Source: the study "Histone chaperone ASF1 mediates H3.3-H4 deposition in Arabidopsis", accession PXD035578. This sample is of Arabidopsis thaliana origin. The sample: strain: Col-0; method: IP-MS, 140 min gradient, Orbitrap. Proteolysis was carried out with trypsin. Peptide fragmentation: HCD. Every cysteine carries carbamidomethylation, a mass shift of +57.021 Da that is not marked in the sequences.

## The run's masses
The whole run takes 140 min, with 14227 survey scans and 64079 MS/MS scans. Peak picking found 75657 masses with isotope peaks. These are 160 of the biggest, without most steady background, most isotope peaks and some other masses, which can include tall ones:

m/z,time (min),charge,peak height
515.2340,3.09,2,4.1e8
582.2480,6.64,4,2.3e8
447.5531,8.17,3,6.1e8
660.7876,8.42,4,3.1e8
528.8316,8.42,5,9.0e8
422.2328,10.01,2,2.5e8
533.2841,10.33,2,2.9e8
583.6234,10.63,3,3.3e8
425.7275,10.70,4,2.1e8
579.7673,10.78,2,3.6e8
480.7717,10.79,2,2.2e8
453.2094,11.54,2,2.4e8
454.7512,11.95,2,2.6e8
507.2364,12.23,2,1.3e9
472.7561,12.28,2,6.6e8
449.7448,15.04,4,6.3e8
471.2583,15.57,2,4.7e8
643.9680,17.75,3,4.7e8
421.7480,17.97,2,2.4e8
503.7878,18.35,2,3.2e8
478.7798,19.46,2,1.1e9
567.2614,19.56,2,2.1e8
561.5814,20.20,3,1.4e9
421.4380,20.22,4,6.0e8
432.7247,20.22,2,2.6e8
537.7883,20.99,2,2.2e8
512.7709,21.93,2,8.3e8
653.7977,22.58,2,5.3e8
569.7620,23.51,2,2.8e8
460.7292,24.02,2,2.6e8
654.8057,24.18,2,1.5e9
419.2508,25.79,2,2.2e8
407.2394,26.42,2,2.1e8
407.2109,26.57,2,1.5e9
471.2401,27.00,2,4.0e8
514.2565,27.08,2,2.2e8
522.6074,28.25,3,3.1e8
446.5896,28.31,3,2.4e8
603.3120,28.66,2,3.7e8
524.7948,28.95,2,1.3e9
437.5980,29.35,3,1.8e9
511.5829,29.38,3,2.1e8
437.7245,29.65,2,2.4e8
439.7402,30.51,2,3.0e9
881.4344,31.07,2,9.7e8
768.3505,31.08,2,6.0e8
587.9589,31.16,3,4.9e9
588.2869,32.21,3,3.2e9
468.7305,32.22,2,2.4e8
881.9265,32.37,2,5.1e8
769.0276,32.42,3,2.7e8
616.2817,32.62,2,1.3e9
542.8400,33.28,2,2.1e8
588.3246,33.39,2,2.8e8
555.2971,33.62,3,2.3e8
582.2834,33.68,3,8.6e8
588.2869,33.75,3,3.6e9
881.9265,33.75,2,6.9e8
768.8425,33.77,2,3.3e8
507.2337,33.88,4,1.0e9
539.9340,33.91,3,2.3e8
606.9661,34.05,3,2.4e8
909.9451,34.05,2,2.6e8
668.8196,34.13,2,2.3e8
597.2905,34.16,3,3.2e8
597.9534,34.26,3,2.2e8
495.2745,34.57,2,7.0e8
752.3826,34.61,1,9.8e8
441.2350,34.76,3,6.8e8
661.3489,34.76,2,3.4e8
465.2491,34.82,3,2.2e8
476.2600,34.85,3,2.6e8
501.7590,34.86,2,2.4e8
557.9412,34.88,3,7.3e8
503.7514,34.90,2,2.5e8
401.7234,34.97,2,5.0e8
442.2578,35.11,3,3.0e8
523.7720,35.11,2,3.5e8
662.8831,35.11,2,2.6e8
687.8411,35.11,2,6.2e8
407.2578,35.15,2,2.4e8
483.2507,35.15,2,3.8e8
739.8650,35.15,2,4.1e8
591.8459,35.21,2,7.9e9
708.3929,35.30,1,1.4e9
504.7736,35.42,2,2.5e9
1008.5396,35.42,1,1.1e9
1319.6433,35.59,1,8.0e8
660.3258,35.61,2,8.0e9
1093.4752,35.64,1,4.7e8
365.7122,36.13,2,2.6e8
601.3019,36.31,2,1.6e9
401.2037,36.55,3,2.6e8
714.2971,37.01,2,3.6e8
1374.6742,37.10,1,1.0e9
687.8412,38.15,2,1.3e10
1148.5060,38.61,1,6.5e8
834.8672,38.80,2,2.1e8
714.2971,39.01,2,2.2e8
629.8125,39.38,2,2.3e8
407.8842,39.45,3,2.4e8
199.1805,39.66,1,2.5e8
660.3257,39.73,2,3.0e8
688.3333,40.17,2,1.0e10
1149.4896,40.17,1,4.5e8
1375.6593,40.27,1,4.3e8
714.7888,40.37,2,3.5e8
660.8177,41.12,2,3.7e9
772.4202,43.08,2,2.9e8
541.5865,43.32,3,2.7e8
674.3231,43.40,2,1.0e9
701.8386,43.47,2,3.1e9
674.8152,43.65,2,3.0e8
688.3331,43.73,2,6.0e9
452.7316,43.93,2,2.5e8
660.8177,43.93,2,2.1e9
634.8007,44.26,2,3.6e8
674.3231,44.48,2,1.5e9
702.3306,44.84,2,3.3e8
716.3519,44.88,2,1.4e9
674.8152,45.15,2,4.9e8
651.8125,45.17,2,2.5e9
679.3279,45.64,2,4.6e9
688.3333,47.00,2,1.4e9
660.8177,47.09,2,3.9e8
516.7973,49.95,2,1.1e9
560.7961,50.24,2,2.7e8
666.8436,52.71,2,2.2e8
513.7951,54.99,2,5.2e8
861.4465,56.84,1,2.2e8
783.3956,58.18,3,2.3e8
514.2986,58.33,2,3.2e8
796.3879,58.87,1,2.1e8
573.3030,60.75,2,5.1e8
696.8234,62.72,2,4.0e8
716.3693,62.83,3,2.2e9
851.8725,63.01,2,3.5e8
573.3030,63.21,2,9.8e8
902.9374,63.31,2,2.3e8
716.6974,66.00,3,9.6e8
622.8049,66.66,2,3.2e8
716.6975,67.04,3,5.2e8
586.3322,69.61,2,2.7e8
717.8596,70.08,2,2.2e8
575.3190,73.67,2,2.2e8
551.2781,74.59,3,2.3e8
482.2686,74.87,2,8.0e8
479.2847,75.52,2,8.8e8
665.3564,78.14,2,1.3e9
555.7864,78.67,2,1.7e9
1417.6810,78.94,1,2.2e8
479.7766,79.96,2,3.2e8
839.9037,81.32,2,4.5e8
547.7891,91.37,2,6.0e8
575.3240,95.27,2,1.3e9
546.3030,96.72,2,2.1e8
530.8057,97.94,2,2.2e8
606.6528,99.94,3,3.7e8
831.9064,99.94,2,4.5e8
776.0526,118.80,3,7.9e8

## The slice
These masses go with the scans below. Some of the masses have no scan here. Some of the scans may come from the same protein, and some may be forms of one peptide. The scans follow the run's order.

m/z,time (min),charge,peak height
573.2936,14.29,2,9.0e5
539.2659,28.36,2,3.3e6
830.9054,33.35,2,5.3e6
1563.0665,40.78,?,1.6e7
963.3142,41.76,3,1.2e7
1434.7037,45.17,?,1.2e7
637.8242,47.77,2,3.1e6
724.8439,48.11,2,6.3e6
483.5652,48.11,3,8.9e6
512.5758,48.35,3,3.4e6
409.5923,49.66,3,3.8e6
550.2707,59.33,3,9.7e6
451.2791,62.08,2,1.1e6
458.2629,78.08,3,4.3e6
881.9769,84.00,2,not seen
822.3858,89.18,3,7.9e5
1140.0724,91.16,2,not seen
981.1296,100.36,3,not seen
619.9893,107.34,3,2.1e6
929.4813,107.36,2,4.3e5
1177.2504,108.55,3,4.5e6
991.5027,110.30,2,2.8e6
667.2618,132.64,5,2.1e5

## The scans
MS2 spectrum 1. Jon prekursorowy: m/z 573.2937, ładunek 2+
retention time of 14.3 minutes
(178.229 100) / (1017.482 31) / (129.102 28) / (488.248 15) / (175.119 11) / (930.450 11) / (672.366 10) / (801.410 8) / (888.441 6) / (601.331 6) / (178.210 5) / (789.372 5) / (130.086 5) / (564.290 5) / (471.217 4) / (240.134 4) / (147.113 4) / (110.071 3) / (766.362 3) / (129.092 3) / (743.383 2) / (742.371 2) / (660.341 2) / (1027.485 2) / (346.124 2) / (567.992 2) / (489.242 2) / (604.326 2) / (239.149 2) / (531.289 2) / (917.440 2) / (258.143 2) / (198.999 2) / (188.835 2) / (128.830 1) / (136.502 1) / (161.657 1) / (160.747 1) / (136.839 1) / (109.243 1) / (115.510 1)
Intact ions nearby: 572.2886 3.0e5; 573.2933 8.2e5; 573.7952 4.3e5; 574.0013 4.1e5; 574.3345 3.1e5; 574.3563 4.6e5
Ion assignments:
- 175.119: y1
- 488.248: y4
- 601.331: y5
- 672.366: y6
- 801.410: y7
- 930.450: y8
- 1017.482: y9
- 471.217: y4-NH3
- 564.290: parent-H2O++
- 346.124: internal-SEE
ID: KSEEALPTDR
Estimated confidence: 99%
Protein: DNA-directed RNA polymerase subunit (At1g75670, Q8H1F8)

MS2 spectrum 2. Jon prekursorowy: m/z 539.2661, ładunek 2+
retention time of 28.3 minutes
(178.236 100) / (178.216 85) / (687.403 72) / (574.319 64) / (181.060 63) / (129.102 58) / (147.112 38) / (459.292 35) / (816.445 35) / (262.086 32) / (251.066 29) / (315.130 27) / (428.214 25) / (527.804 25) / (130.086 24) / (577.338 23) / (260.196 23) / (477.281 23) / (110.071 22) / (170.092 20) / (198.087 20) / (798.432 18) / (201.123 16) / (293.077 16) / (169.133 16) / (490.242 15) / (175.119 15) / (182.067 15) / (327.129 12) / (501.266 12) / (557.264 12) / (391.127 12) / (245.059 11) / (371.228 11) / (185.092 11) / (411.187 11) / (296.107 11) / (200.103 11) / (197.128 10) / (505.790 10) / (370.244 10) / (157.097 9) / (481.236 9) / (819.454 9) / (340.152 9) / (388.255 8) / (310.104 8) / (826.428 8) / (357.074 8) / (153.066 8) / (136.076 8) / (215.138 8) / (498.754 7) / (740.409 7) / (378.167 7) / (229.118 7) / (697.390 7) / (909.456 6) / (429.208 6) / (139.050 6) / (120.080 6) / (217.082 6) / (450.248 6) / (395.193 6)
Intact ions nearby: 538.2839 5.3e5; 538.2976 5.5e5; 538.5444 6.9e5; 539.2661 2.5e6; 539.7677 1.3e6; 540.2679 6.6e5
Ion assignments:
- 147.112: y1
- 260.196: y2
- 459.292: y4
- 574.319: y5
- 687.403: y6
- 816.445: y7
- 262.086: b2
- 391.127: b3
- 129.102: y1-H2O
- 130.086: y1-NH3
- 798.432: y7-H2O
- 198.087: b2-CH4SO
- 245.059: b2-NH3
- 327.129: b3-CH4SO
- 315.130: internal-DQA
- 428.214: internal-LDQA
ID: NM(+15.99)ELDQAIK
Estimated confidence: 85%
Runners-up: NM(+15.99)ELDAQIK [10%]
The peaks leave doubt about the order of one residue pair.
Protein: hypothetical protein (AT9943_LOCUS21364, A0A7G2FDR9)

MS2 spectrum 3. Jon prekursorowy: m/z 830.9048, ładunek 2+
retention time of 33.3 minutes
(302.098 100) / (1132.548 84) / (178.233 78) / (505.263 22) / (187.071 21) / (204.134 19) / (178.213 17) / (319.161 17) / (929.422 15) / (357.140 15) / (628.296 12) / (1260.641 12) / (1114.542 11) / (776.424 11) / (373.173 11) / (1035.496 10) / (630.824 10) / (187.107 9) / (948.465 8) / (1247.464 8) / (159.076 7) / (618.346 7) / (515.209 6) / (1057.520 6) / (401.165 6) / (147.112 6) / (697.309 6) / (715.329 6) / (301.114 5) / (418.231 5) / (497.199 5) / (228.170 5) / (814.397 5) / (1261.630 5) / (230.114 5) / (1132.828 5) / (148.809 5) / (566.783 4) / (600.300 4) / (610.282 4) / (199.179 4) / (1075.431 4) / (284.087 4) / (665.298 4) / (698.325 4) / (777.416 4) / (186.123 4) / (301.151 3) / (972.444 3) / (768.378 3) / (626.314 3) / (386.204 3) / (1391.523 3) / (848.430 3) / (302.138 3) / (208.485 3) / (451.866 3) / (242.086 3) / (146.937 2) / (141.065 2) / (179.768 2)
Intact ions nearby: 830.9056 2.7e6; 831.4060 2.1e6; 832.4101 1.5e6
Ion assignments:
- 147.112: y1
- 204.134: y2
- 319.161: y3
- 418.231: y4
- 505.263: y5
- 618.346: y6
- 776.424: y8
- 948.465: y10
- 1035.496: y11
- 1132.548: y12
- 566.783: y12++
- 1260.641: y13
- 630.824: y13++
- 187.071: b2
- 302.098: b3
- 401.165: b4
- 626.314: b6
- 186.123: y2-H2O
- 187.107: y2-NH3
- 301.151: y3-H2O
- 302.138: y3-NH3
- 1114.542: y12-H2O
- 284.087: b3-H2O
- 159.076: a2
- 373.173: a4
- 228.170: internal-VK
- 357.140: internal-PSGD
- 515.209: internal-PSGDSA
ID: DADVKPSGDSALSVDGK
Estimated confidence: 99%
Protein: Glyceraldehyde-3-phosphate dehydrogenase GAPA2, chloroplastic (GAPA2, Q9LPW0)

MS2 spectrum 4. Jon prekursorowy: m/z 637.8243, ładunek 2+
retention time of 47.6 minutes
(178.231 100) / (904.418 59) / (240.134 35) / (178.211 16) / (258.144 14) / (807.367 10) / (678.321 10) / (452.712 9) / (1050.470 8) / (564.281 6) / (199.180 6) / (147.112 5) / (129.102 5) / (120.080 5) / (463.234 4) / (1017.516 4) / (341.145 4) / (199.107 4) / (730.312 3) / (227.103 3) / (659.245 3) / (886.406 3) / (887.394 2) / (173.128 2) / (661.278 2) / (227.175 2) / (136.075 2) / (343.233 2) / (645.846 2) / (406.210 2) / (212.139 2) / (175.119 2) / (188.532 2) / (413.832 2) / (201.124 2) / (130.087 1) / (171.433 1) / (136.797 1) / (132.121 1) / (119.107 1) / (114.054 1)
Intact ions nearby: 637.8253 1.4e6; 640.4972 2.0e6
Ion assignments:
- 147.112: y1
- 406.210: y3
- 463.234: y4
- 564.281: y5
- 678.321: y6
- 807.367: y7
- 904.418: y8
- 452.712: y8++
- 1017.516: y9
- 258.144: b3
- 129.102: y1-H2O
- 130.087: y1-NH3
- 886.406: y8-H2O
- 887.394: y8-NH3
- 240.134: b3-H2O
- 173.128: internal-SL-CO
- 199.107: internal-PE-CO
- 199.180: internal-LL-CO
- 201.124: internal-SL
- 227.103: internal-PE
- 227.175: internal-LL
- 341.145: internal-PEN
- 659.245: internal-PENTGC
ID: GSLLPENTGCVK
Estimated confidence: 99%
Protein: DNA-directed RNA polymerase subunit (At1g75670, Q8H1F8)

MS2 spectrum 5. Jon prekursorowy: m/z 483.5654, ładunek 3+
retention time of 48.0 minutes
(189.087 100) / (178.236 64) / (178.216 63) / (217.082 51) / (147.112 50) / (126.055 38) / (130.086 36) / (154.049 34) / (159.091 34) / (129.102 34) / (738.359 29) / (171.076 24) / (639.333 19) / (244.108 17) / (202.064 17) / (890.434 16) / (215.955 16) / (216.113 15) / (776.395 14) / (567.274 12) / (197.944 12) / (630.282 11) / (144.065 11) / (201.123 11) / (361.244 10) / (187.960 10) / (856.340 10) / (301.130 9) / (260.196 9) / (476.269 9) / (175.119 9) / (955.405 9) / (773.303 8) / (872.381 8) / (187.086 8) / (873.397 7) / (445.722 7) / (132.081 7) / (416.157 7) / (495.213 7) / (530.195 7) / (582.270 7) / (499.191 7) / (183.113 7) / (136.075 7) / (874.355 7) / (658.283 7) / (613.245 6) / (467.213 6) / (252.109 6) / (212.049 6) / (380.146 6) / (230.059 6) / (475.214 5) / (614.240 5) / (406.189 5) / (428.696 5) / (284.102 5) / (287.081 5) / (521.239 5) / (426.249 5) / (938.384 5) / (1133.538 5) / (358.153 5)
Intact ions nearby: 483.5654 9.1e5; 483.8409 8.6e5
Ion assignments:
- 147.112: y1
- 260.196: y2
- 361.244: y3
- 476.269: y4
- 639.333: y5
- 776.395: y6
- 890.434: y7
- 445.722: y7++
- 1133.538: y9
- 567.274: y9++
- 217.082: b2
- 129.102: y1-H2O
- 130.086: y1-NH3
- 955.405: b8-H2O
- 189.087: a2
- 358.153: internal-GWN
- 380.146: internal-YDT
- 416.157: internal-HYD
- 495.213: internal-GWNH
- 530.195: internal-NHYD
- 136.075: imm(Y)
- 159.091: imm(W)
ID: SEVGWNHYDTIK
Estimated confidence: 99%
Protein: Large ribosomal subunit protein uL13z (RPL13AA, Q9SFU1) (or a close relative)

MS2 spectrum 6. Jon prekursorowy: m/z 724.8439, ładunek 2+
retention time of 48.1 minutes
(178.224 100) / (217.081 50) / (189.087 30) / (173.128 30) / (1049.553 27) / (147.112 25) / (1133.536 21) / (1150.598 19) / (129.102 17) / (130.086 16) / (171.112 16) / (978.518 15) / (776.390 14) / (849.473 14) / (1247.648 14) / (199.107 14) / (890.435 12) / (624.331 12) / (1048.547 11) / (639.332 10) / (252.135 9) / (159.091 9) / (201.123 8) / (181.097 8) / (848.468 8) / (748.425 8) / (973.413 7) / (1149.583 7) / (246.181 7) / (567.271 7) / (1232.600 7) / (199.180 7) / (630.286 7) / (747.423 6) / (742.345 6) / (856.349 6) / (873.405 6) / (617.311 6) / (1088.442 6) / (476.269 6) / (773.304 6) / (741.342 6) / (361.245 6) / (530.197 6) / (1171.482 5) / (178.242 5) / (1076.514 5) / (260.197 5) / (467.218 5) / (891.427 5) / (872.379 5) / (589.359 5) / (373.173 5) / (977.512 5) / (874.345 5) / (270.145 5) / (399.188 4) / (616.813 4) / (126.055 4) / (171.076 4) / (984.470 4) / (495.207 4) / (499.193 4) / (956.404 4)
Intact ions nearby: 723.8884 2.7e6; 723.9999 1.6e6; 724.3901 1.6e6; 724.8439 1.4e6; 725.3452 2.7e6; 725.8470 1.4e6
Same neutral mass as scan 5, at another charge and at about the same time. The peaks in common include that scan's y2, y3, y4, y5, y6, y7, y9 and y9++.
Ion assignments:
- 147.112: y1
- 260.197: y2
- 361.245: y3
- 476.269: y4
- 639.332: y5
- 776.390: y6
- 890.435: y7
- 1076.514: y8
- 1133.536: y9
- 567.271: y9++
- 1232.600: y10
- 217.081: b2
- 373.173: b4
- 973.413: b8
- 1088.442: b9
- 129.102: y1-H2O
- 130.086: y1-NH3
- 873.405: y7-NH3
- 1171.482: b10-H2O
- 189.087: a2
- 495.207: internal-GWNH
- 530.197: internal-NHYD
- 159.091: imm(W)
ID: SEVGWNHYDTIK
Estimated confidence: 99%
Protein: Large ribosomal subunit protein uL13z (RPL13AA, Q9SFU1) (or a close relative)

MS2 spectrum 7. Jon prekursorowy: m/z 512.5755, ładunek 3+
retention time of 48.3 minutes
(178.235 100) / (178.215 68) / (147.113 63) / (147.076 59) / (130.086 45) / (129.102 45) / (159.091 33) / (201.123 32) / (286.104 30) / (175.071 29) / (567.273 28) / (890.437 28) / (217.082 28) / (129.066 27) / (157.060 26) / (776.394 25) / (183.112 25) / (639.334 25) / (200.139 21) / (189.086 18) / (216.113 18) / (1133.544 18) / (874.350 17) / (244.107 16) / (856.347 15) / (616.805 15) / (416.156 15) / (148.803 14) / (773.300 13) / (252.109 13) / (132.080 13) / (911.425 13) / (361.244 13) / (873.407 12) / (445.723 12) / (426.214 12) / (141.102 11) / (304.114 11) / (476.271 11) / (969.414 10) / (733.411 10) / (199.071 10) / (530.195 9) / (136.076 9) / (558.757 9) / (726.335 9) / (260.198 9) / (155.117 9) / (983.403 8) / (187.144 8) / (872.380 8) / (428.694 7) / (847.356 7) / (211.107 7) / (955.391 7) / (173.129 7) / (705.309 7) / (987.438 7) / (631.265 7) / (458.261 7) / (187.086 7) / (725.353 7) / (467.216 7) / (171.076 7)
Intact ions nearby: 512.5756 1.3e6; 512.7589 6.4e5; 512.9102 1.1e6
Relative to scan 5, the neutral mass is about 87.03 Da heavier. Shared peaks include that scan's y3, y4, y5, y6, y7, y7++, y9 and y9++. Shifted by that mass: scan 5's b2 to 304.114 (b3 here).
Ion assignments:
- 147.113: y1
- 260.198: y2
- 361.244: y3
- 476.271: y4
- 639.334: y5
- 776.394: y6
- 890.437: y7
- 445.723: y7++
- 1133.544: y9
- 567.273: y9++
- 616.805: y10++
- 175.071: b2
- 304.114: b3
- 129.102: y1-H2O
- 130.086: y1-NH3
- 458.261: y4-H2O
- 873.407: y7-NH3
- 558.757: y9-NH3++
- 157.060: b2-H2O
- 286.104: b3-H2O
- 147.076: a2
- 189.086: internal-SE-CO
- 199.071: internal-SE-H2O
- 216.113: internal-GW-CO
- 217.082: internal-SE
- 244.107: internal-GW
- 252.109: internal-NH
- 416.156: internal-HYD
- 530.195: internal-NHYD
- 136.076: imm(Y)
- 159.091: imm(W)
ID: SSEVGWNHYDTIK
Estimated confidence: 99%
Protein: Large ribosomal subunit protein uL13z (RPL13AA, Q9SFU1) (or a close relative)

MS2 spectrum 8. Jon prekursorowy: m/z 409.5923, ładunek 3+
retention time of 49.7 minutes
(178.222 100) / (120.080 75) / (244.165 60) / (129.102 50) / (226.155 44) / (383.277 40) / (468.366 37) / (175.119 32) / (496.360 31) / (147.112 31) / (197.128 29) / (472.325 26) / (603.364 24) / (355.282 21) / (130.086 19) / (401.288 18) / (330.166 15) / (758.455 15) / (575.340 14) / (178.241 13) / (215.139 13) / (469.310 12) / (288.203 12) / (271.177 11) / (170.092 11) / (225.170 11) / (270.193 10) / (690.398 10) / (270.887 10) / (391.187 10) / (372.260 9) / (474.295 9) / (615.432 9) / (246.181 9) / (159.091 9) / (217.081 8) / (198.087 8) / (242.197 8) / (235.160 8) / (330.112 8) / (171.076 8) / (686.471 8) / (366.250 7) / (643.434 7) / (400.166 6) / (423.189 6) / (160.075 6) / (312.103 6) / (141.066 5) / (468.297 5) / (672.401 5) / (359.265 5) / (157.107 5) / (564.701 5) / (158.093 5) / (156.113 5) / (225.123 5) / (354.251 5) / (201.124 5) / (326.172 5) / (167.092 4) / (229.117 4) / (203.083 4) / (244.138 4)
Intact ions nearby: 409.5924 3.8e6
Ion assignments:
- 147.112: y1
- 244.165: y2
- 372.260: y3
- 469.310: y4
- 235.160: y4++
- 270.193: b2
- 383.277: b3
- 496.360: b4
- 643.434: b5
- 758.455: b6
- 129.102: y1-H2O
- 130.086: y1-NH3
- 226.155: y2-H2O
- 354.251: y3-H2O
- 366.250: b3-NH3
- 242.197: a2
- 355.282: a3
- 468.366: a4
- 615.432: a5
- 120.080: imm(F)
ID: RLLLFDPKPK
Estimated confidence: 99%
Protein: DNA-directed RNA polymerase subunit (At1g75670, Q8H1F8)

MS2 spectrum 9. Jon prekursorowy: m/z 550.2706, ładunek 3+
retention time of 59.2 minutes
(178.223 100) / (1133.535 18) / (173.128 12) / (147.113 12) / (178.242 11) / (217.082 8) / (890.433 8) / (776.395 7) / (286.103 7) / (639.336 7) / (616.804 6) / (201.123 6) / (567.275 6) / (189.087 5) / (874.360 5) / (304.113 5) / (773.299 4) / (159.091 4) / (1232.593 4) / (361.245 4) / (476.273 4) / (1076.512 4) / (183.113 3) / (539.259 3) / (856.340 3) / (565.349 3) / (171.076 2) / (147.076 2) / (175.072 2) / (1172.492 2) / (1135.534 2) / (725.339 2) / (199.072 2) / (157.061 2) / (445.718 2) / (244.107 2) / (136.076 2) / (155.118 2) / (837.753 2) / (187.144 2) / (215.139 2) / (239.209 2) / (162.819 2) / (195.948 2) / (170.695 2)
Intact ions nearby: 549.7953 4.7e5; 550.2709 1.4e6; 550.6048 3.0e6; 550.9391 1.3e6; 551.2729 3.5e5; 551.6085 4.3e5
Compared with scan 7, this peptide measures about 113.09 Da heavier. Recurring here: scan 7's y4, y5, y6, y7, y7++, y9, y9++ and y10++.
Ion assignments:
- 147.113: y1
- 361.245: y3
- 476.273: y4
- 639.336: y5
- 776.395: y6
- 890.433: y7
- 445.718: y7++
- 1076.512: y8
- 1133.535: y9
- 567.275: y9++
- 1232.593: y10
- 616.804: y10++
- 201.123: b2
- 183.113: b2-H2O
- 173.128: a2
- 286.103: internal-SSE-H2O
- 304.113: internal-SSE
- 136.076: imm(Y)
- 159.091: imm(W)
ID: LSSEVGWNHYDTIK
Estimated confidence: 99%
Protein: Large ribosomal subunit protein uL13z (RPL13AA, Q9SFU1) (or a close relative)

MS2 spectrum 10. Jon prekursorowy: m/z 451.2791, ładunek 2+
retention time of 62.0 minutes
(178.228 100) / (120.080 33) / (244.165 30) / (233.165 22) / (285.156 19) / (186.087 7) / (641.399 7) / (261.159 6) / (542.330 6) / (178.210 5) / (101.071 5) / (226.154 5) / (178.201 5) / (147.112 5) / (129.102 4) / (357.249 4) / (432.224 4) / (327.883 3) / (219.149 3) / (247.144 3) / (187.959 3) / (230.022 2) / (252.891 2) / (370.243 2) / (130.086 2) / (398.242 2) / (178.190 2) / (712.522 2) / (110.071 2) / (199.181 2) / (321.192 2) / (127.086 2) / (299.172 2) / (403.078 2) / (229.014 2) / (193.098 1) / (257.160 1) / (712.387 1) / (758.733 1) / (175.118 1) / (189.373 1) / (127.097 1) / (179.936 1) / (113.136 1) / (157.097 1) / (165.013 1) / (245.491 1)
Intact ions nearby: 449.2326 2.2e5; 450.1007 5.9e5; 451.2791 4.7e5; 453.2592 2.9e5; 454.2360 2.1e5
Ion assignments:
- 147.112: y1
- 244.165: y2
- 357.249: y3
- 542.330: y5
- 641.399: y6
- 261.159: b2
- 129.102: y1-H2O
- 130.086: y1-NH3
- 226.154: y2-H2O
- 233.165: a2
- 285.156: internal-VGQ
- 299.172: internal-GQI
- 398.242: internal-VGQI
- 432.224: internal-FVGQ
- 101.071: imm(Q)
- 120.080: imm(F)
ID: LFVGQIPK
Estimated confidence: 80%
Runners-up: another sequence or form [20%]
Protein: RNA-binding protein BRN1 (BRN1, Q8LFS6), if the peptide is right

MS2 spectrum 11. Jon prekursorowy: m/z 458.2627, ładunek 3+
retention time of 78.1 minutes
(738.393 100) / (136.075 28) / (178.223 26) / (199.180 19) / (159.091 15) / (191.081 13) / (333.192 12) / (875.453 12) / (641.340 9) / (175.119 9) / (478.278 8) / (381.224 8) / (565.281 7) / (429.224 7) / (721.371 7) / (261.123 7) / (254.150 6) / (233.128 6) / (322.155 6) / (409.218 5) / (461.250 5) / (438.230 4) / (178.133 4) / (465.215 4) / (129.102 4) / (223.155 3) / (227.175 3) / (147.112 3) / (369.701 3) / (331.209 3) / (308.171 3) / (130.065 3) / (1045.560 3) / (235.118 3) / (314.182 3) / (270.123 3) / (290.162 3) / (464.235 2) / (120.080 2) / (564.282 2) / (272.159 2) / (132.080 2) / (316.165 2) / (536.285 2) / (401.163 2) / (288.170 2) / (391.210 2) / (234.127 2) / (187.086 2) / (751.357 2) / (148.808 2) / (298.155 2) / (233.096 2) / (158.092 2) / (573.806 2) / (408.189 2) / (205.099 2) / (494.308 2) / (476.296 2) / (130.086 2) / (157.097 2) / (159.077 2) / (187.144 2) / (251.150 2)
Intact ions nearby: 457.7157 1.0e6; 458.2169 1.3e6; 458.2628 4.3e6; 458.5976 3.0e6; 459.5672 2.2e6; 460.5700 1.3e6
Ion assignments:
- 175.119: y1
- 331.209: y3
- 478.278: y4
- 641.340: y5
- 738.393: y6
- 369.701: y6++
- 875.453: y7
- 438.230: y7++
- 1045.560: y9
- 573.806: y10++
- 227.175: b2
- 158.092: y1-NH3
- 314.182: y3-NH3
- 461.250: y4-NH3
- 721.371: y6-NH3
- 199.180: a2
- 129.102: internal-GV-CO
- 157.097: internal-GV
- 159.077: internal-TG
- 205.099: internal-FG
- 223.155: internal-LH-CO
- 233.128: internal-PY-CO
- 235.118: internal-HP
- 251.150: internal-LH
- 254.150: internal-LTG-H2O
- 261.123: internal-PY
- 272.159: internal-LTG
- 308.171: internal-GLH
- 408.189: internal-PYF
- 409.218: internal-TGLH
- 465.215: internal-PYFG
- 564.282: internal-PYFGV
- 120.080: imm(F)
- 136.075: imm(Y)
ID: ILTGLHPYFGVR
Estimated confidence: 99%
Protein: DNA-directed RNA polymerase subunit (At1g75670, Q8H1F8)

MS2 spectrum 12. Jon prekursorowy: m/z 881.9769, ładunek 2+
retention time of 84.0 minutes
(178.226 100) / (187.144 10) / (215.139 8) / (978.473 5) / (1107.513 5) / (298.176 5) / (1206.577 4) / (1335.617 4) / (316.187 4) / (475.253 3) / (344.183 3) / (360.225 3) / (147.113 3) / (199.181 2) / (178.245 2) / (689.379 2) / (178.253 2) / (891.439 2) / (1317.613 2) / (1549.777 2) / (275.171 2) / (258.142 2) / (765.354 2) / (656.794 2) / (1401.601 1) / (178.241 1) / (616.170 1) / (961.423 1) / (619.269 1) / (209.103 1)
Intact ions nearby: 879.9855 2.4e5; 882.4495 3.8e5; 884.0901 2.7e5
Ion assignments:
- 147.113: y1
- 360.225: y3
- 475.253: y4
- 689.379: y6
- 891.439: y8
- 978.473: y9
- 215.139: b2
- 316.187: b3
- 298.176: b3-H2O
- 187.144: a2
- 344.183: internal-TLE
ID: TITLEVKSSDTIDNVK
Estimated confidence: 99%
Protein: Polyubiquitin 8 (UBQ8, Q39256)

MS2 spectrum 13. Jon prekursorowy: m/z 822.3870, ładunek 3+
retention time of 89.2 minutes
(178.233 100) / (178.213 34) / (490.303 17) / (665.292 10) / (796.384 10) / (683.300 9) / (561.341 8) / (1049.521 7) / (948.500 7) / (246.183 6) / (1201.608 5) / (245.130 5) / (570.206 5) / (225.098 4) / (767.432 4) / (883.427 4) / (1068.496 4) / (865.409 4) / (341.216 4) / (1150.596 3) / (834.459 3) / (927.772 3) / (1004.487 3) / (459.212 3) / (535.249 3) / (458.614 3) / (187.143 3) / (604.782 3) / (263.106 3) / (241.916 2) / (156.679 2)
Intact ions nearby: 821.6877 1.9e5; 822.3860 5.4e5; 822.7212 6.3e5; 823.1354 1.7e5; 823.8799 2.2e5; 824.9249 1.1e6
Ion assignments:
- 246.183: y2
- 490.303: y4
- 561.341: y5
- 834.459: y7
- 948.500: y8
- 1150.596: y10
- 225.098: b2
- 683.300: b6
- 796.384: b7
- 883.427: b8
- 1068.496: b10
- 665.292: b6-H2O
- 865.409: b8-H2O
- 459.212: internal-EDTI
ID: SHEDTIISNASCTTNCLAPFVK
Estimated confidence: 99%
Protein: Glyceraldehyde-3-phosphate dehydrogenase GAPA2, chloroplastic (GAPA2, Q9LPW0)

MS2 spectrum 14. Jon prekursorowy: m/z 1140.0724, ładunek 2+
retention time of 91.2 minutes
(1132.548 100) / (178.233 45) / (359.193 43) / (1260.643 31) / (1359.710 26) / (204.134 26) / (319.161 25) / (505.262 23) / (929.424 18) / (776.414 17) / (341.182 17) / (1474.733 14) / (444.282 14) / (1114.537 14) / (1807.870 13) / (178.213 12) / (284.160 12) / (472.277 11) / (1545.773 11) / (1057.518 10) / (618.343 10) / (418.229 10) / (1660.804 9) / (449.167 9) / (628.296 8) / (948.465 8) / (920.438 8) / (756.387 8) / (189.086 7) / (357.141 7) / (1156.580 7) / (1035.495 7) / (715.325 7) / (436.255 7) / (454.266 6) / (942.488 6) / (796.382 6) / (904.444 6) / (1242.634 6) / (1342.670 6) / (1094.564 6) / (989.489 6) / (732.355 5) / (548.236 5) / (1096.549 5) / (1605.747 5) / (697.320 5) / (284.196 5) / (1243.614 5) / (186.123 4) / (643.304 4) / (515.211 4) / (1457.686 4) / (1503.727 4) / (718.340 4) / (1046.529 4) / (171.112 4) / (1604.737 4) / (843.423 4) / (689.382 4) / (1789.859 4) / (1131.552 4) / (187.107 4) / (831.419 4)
Relative to scan 3, this peptide measures about 618.34 Da heavier. The peaks in common include scan 3's y4, y5, y6, y8, y10, y11, y12 and y13. Shifted by that mass: scan 3's b3 to 920.438 (b9 here).
Ion assignments:
- 204.134: y2
- 319.161: y3
- 418.229: y4
- 505.262: y5
- 618.343: y6
- 689.382: y7
- 776.414: y8
- 948.465: y10
- 1035.495: y11
- 1132.548: y12
- 1260.643: y13
- 1359.710: y14
- 1474.733: y15
- 1545.773: y16
- 1660.804: y17
- 1807.870: y18
- 904.444: y18++
- 989.489: y20++
- 1096.549: y22++
- 189.086: b2
- 359.193: b4
- 472.277: b5
- 920.438: b9
- 1503.727: b15
- 186.123: y2-H2O
- 187.107: y2-NH3
- 1114.537: y12-H2O
- 1242.634: y13-H2O
- 1243.614: y13-NH3
- 1789.859: y18-H2O
- 284.160: b3-H2O
- 341.182: b4-H2O
- 454.266: b5-H2O
- 444.282: a5
- 1131.552: parent-NH3++
- 171.112: internal-LG
- 284.196: internal-LGI
- 357.141: internal-PSGD
- 449.167: internal-FDAD
- 515.211: internal-PSGDSA
ID: STLGIFDADVKPSGDSALSVDGK
Estimated confidence: 99%
Protein: Glyceraldehyde-3-phosphate dehydrogenase GAPA2, chloroplastic (GAPA2, Q9LPW0)

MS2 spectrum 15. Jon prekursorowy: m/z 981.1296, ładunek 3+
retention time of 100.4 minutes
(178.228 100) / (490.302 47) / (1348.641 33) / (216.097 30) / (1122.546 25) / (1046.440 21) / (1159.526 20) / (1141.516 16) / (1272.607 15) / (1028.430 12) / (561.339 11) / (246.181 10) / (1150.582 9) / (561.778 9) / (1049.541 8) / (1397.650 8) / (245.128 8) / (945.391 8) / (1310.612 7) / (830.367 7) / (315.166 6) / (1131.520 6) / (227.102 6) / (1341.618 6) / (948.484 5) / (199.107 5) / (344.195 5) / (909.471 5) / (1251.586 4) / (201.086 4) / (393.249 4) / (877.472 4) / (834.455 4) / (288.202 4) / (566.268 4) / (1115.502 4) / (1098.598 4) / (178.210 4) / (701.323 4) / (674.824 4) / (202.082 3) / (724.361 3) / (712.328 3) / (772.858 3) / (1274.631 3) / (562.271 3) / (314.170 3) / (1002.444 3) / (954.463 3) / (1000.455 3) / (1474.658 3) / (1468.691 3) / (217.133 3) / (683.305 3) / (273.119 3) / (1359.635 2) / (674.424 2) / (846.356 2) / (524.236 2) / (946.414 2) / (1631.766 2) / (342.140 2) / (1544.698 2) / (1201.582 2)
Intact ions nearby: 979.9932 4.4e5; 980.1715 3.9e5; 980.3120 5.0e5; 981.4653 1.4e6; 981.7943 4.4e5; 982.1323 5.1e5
Against scan 13, this peptide measures about 476.23 Da heavier. The peaks in common include scan 13's y2, y4, y5, y7, y8 and y10. Shifted by that mass: that scan's b2 to 701.323 (b6 here), b6 to 1159.526 (b10 here), b7 to 1272.607 (b11 here), b8 to 1359.635 (b12 here), b10 to 1544.698 (b14 here).
Ion assignments:
- 246.181: y2
- 393.249: y3
- 490.302: y4
- 561.339: y5
- 674.424: y6
- 834.455: y7
- 948.484: y8
- 1049.541: y9
- 1150.582: y10
- 1310.612: y11
- 1397.650: y12
- 1468.691: y13
- 201.086: b2
- 314.170: b3
- 701.323: b6
- 830.367: b7
- 945.391: b8
- 1046.440: b9
- 1159.526: b10
- 1272.607: b11
- 1359.635: b12
- 1544.698: b14
- 772.858: b14++
- 1631.766: b15
- 683.305: b6-H2O
- 1028.430: b9-H2O
- 1141.516: b10-H2O
- 1341.618: b12-H2O
- 202.082: internal-SN
- 216.097: internal-TN
- 217.133: internal-PF-CO
- 245.128: internal-PF
- 273.119: internal-SNA
- 315.166: internal-ISN
- 344.195: internal-PFV
ID: AELYSHEDTIISNASCTTNCLAPFVK
Estimated confidence: 99%
Protein: Glyceraldehyde-3-phosphate dehydrogenase GAPA2, chloroplastic (GAPA2, Q9LPW0)

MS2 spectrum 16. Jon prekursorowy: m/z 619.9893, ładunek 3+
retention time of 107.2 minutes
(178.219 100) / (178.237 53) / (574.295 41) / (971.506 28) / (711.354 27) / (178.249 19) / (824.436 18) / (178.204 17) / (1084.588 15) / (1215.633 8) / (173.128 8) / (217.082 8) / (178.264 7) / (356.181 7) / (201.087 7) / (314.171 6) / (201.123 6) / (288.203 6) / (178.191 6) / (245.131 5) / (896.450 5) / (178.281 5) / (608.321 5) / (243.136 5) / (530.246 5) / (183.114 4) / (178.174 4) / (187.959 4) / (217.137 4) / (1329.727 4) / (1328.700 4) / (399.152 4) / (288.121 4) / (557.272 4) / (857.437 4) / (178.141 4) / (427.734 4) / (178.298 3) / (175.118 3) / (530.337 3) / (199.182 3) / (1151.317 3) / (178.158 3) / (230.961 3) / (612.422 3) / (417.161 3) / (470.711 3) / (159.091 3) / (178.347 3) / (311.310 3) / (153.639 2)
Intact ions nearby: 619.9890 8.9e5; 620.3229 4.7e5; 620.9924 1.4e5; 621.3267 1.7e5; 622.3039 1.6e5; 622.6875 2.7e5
Ion assignments:
- 175.118: y1
- 574.295: y5
- 711.354: y6
- 356.181: y6++
- 824.436: y7
- 971.506: y8
- 1084.588: y9
- 1215.633: y10
- 608.321: y10++
- 1328.700: y11
- 201.123: b2
- 530.246: b5
- 557.272: y5-NH3
- 183.114: b2-H2O
- 173.128: a2
- 288.121: internal-SEA
- 314.171: internal-AEL
- 417.161: internal-SEAE
ID: LSEAELMIFIHPSQSR
Estimated confidence: 99%
Protein: DNA-directed RNA polymerase subunit (At1g75670, Q8H1F8)

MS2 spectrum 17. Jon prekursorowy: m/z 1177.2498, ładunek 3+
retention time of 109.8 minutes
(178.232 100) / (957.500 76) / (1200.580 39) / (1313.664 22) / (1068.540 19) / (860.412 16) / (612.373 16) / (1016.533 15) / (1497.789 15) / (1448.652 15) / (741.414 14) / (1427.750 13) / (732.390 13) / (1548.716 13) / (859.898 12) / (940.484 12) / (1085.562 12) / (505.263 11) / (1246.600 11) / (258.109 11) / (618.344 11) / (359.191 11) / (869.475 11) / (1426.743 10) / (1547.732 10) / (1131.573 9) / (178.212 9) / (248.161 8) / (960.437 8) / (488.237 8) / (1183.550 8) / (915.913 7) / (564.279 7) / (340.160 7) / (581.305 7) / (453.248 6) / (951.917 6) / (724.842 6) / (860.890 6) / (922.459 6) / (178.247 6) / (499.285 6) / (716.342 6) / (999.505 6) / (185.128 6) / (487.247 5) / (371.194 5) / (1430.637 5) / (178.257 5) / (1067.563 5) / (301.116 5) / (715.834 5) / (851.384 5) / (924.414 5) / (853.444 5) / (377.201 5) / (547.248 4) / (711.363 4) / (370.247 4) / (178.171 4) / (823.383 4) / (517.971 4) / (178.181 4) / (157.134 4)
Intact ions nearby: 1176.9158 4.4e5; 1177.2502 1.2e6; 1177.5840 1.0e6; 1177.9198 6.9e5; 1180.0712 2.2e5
Ion assignments: nothing assigned
ID: no confident match

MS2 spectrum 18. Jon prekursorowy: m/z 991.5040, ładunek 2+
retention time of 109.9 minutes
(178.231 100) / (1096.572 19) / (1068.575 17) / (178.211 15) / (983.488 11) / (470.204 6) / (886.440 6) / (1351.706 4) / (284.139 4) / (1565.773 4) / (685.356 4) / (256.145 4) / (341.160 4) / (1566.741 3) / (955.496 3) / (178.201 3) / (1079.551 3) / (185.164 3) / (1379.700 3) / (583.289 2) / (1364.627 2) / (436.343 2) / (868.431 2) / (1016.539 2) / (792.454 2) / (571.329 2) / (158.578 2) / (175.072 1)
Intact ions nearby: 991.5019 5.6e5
Ion assignments:
- 886.440: y8
- 571.329: b5
- 685.356: b6
- 983.488: b9
- 1096.572: b10
- 1379.700: b12
- 1565.773: b14
- 868.431: b16++
- 1079.551: b10-NH3
- 185.164: a2
- 955.496: a9
- 1068.575: a10
- 1351.706: a12
- 341.160: internal-PWG
- 470.204: internal-PWGE
- 583.289: internal-PWGEL
ID: IVSDRNPSNLPWGELGID
Estimated confidence: 90%
Protein: Glyceraldehyde-3-phosphate dehydrogenase GAPA2, chloroplastic (GAPA2, Q9LPW0)

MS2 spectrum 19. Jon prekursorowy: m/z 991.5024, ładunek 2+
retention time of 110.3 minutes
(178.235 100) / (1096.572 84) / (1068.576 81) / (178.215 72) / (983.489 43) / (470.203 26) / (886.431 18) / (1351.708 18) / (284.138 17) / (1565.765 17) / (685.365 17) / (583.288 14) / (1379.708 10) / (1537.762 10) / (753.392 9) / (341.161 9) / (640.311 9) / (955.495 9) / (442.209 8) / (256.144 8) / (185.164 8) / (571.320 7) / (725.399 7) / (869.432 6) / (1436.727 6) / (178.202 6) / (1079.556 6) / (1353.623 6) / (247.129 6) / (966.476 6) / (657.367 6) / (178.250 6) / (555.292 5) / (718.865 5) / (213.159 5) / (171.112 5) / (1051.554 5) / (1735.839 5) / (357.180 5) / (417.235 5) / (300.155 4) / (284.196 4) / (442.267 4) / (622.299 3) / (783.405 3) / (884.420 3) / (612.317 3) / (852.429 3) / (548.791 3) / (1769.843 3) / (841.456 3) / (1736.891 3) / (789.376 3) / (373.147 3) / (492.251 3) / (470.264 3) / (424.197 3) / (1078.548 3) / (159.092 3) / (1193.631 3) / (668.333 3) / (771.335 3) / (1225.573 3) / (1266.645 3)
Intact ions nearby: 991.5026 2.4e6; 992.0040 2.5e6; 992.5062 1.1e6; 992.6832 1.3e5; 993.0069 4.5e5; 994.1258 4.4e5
The same precursor as scan 18 and at about the same time. Shared peaks include scan 18's b5, b6, b9, b10, b12, b14 and y8.
Ion assignments:
- 247.129: y2
- 417.235: y4
- 789.376: y7
- 886.431: y8
- 1769.843: y16
- 213.159: b2
- 571.320: b5
- 685.365: b6
- 983.489: b9
- 492.251: b9++
- 1096.572: b10
- 548.791: b10++
- 1193.631: b11
- 1379.708: b12
- 1436.727: b13
- 718.865: b13++
- 1565.765: b14
- 668.333: b6-NH3
- 852.429: b8-NH3
- 966.476: b9-NH3
- 1079.556: b10-NH3
- 185.164: a2
- 657.367: a6
- 955.495: a9
- 1068.576: a10
- 1351.708: a12
- 284.196: internal-LGI
- 300.155: internal-GEL
- 341.161: internal-PWG
- 470.203: internal-PWGE
- 583.288: internal-PWGEL
- 640.311: internal-PWGELG
- 159.092: imm(W)
ID: IVSDRNPSNLPWGELGID
Estimated confidence: 99%
Protein: Glyceraldehyde-3-phosphate dehydrogenase GAPA2, chloroplastic (GAPA2, Q9LPW0)

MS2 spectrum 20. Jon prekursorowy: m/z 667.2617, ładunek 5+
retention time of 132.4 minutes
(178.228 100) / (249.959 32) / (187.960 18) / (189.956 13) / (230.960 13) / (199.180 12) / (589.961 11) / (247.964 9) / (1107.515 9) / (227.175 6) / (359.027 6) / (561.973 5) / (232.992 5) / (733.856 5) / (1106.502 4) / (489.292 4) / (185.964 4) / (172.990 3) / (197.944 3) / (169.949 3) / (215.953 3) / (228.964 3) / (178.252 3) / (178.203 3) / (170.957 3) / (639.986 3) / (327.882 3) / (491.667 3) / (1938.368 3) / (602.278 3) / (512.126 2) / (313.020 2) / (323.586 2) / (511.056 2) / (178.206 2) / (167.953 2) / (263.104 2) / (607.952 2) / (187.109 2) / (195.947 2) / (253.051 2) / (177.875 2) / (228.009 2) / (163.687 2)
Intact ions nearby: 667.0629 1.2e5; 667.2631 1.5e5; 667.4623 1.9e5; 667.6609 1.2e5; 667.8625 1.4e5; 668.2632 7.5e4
Ion assignments: nothing assigned
ID: not identified

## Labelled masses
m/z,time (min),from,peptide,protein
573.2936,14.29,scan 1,KSEEALPTDR,DNA-directed RNA polymerase subunit (Q8H1F8)
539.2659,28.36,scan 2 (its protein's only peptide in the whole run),NM(+15.99)ELDQAIK,hypothetical protein (A0A7G2FDR9) (rests on one peptide)
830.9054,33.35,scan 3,DADVKPSGDSALSVDGK,GAPA2
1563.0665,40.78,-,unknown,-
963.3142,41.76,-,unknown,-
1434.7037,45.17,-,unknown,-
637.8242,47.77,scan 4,GSLLPENTGCVK,DNA-directed RNA polymerase subunit (Q8H1F8)
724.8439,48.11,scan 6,SEVGWNHYDTIK,RPL13AA (or a close relative)
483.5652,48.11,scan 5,SEVGWNHYDTIK,RPL13AA (or a close relative)
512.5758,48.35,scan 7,SSEVGWNHYDTIK,RPL13AA (or a close relative)
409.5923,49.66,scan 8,RLLLFDPKPK,DNA-directed RNA polymerase subunit (Q8H1F8)
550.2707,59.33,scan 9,LSSEVGWNHYDTIK,RPL13AA (or a close relative)
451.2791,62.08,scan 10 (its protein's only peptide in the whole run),LFVGQIPK (uncertain),"BRN1, if the peptide is right (rests on one peptide)"
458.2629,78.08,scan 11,ILTGLHPYFGVR,DNA-directed RNA polymerase subunit (Q8H1F8)
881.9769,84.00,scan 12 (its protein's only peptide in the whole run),TITLEVKSSDTIDNVK,UBQ8 (rests on one peptide)
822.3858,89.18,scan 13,SHEDTIISNASCTTNCLAPFVK,GAPA2
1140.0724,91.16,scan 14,STLGIFDADVKPSGDSALSVDGK,GAPA2
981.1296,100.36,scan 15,AELYSHEDTIISNASCTTNCLAPFVK,GAPA2
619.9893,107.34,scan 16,LSEAELMIFIHPSQSR,DNA-directed RNA polymerase subunit (Q8H1F8)
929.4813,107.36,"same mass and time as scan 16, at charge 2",LSEAELMIFIHPSQSR,DNA-directed RNA polymerase subunit (Q8H1F8)
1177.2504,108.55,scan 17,unknown,-
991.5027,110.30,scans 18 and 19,IVSDRNPSNLPWGELGID,GAPA2
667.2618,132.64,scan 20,unknown,-

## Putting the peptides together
- Scans 1, 4, 8, 11 and 16: 5 peptides of DNA-directed RNA polymerase subunit (At1g75670, Q8H1F8). These scans cover residues 6-21, 60-71, 75-84, 163-174 and 179-188 of its 196 residues.
- Scans 3, 13, 14, 15, 18 and 19: 5 peptides of Glyceraldehyde-3-phosphate dehydrogenase GAPA2, chloroplastic (GAPA2, Q9LPW0). These scans cover residues 113-135, 139-156 and 201-226 of its 399 residues.
- Scans 5, 6, 7 and 9: 3 peptides of Large ribosomal subunit protein uL13z (RPL13AA, Q9SFU1). These scans cover residues 146-159 of its 206 residues. Each could also come from a close relative.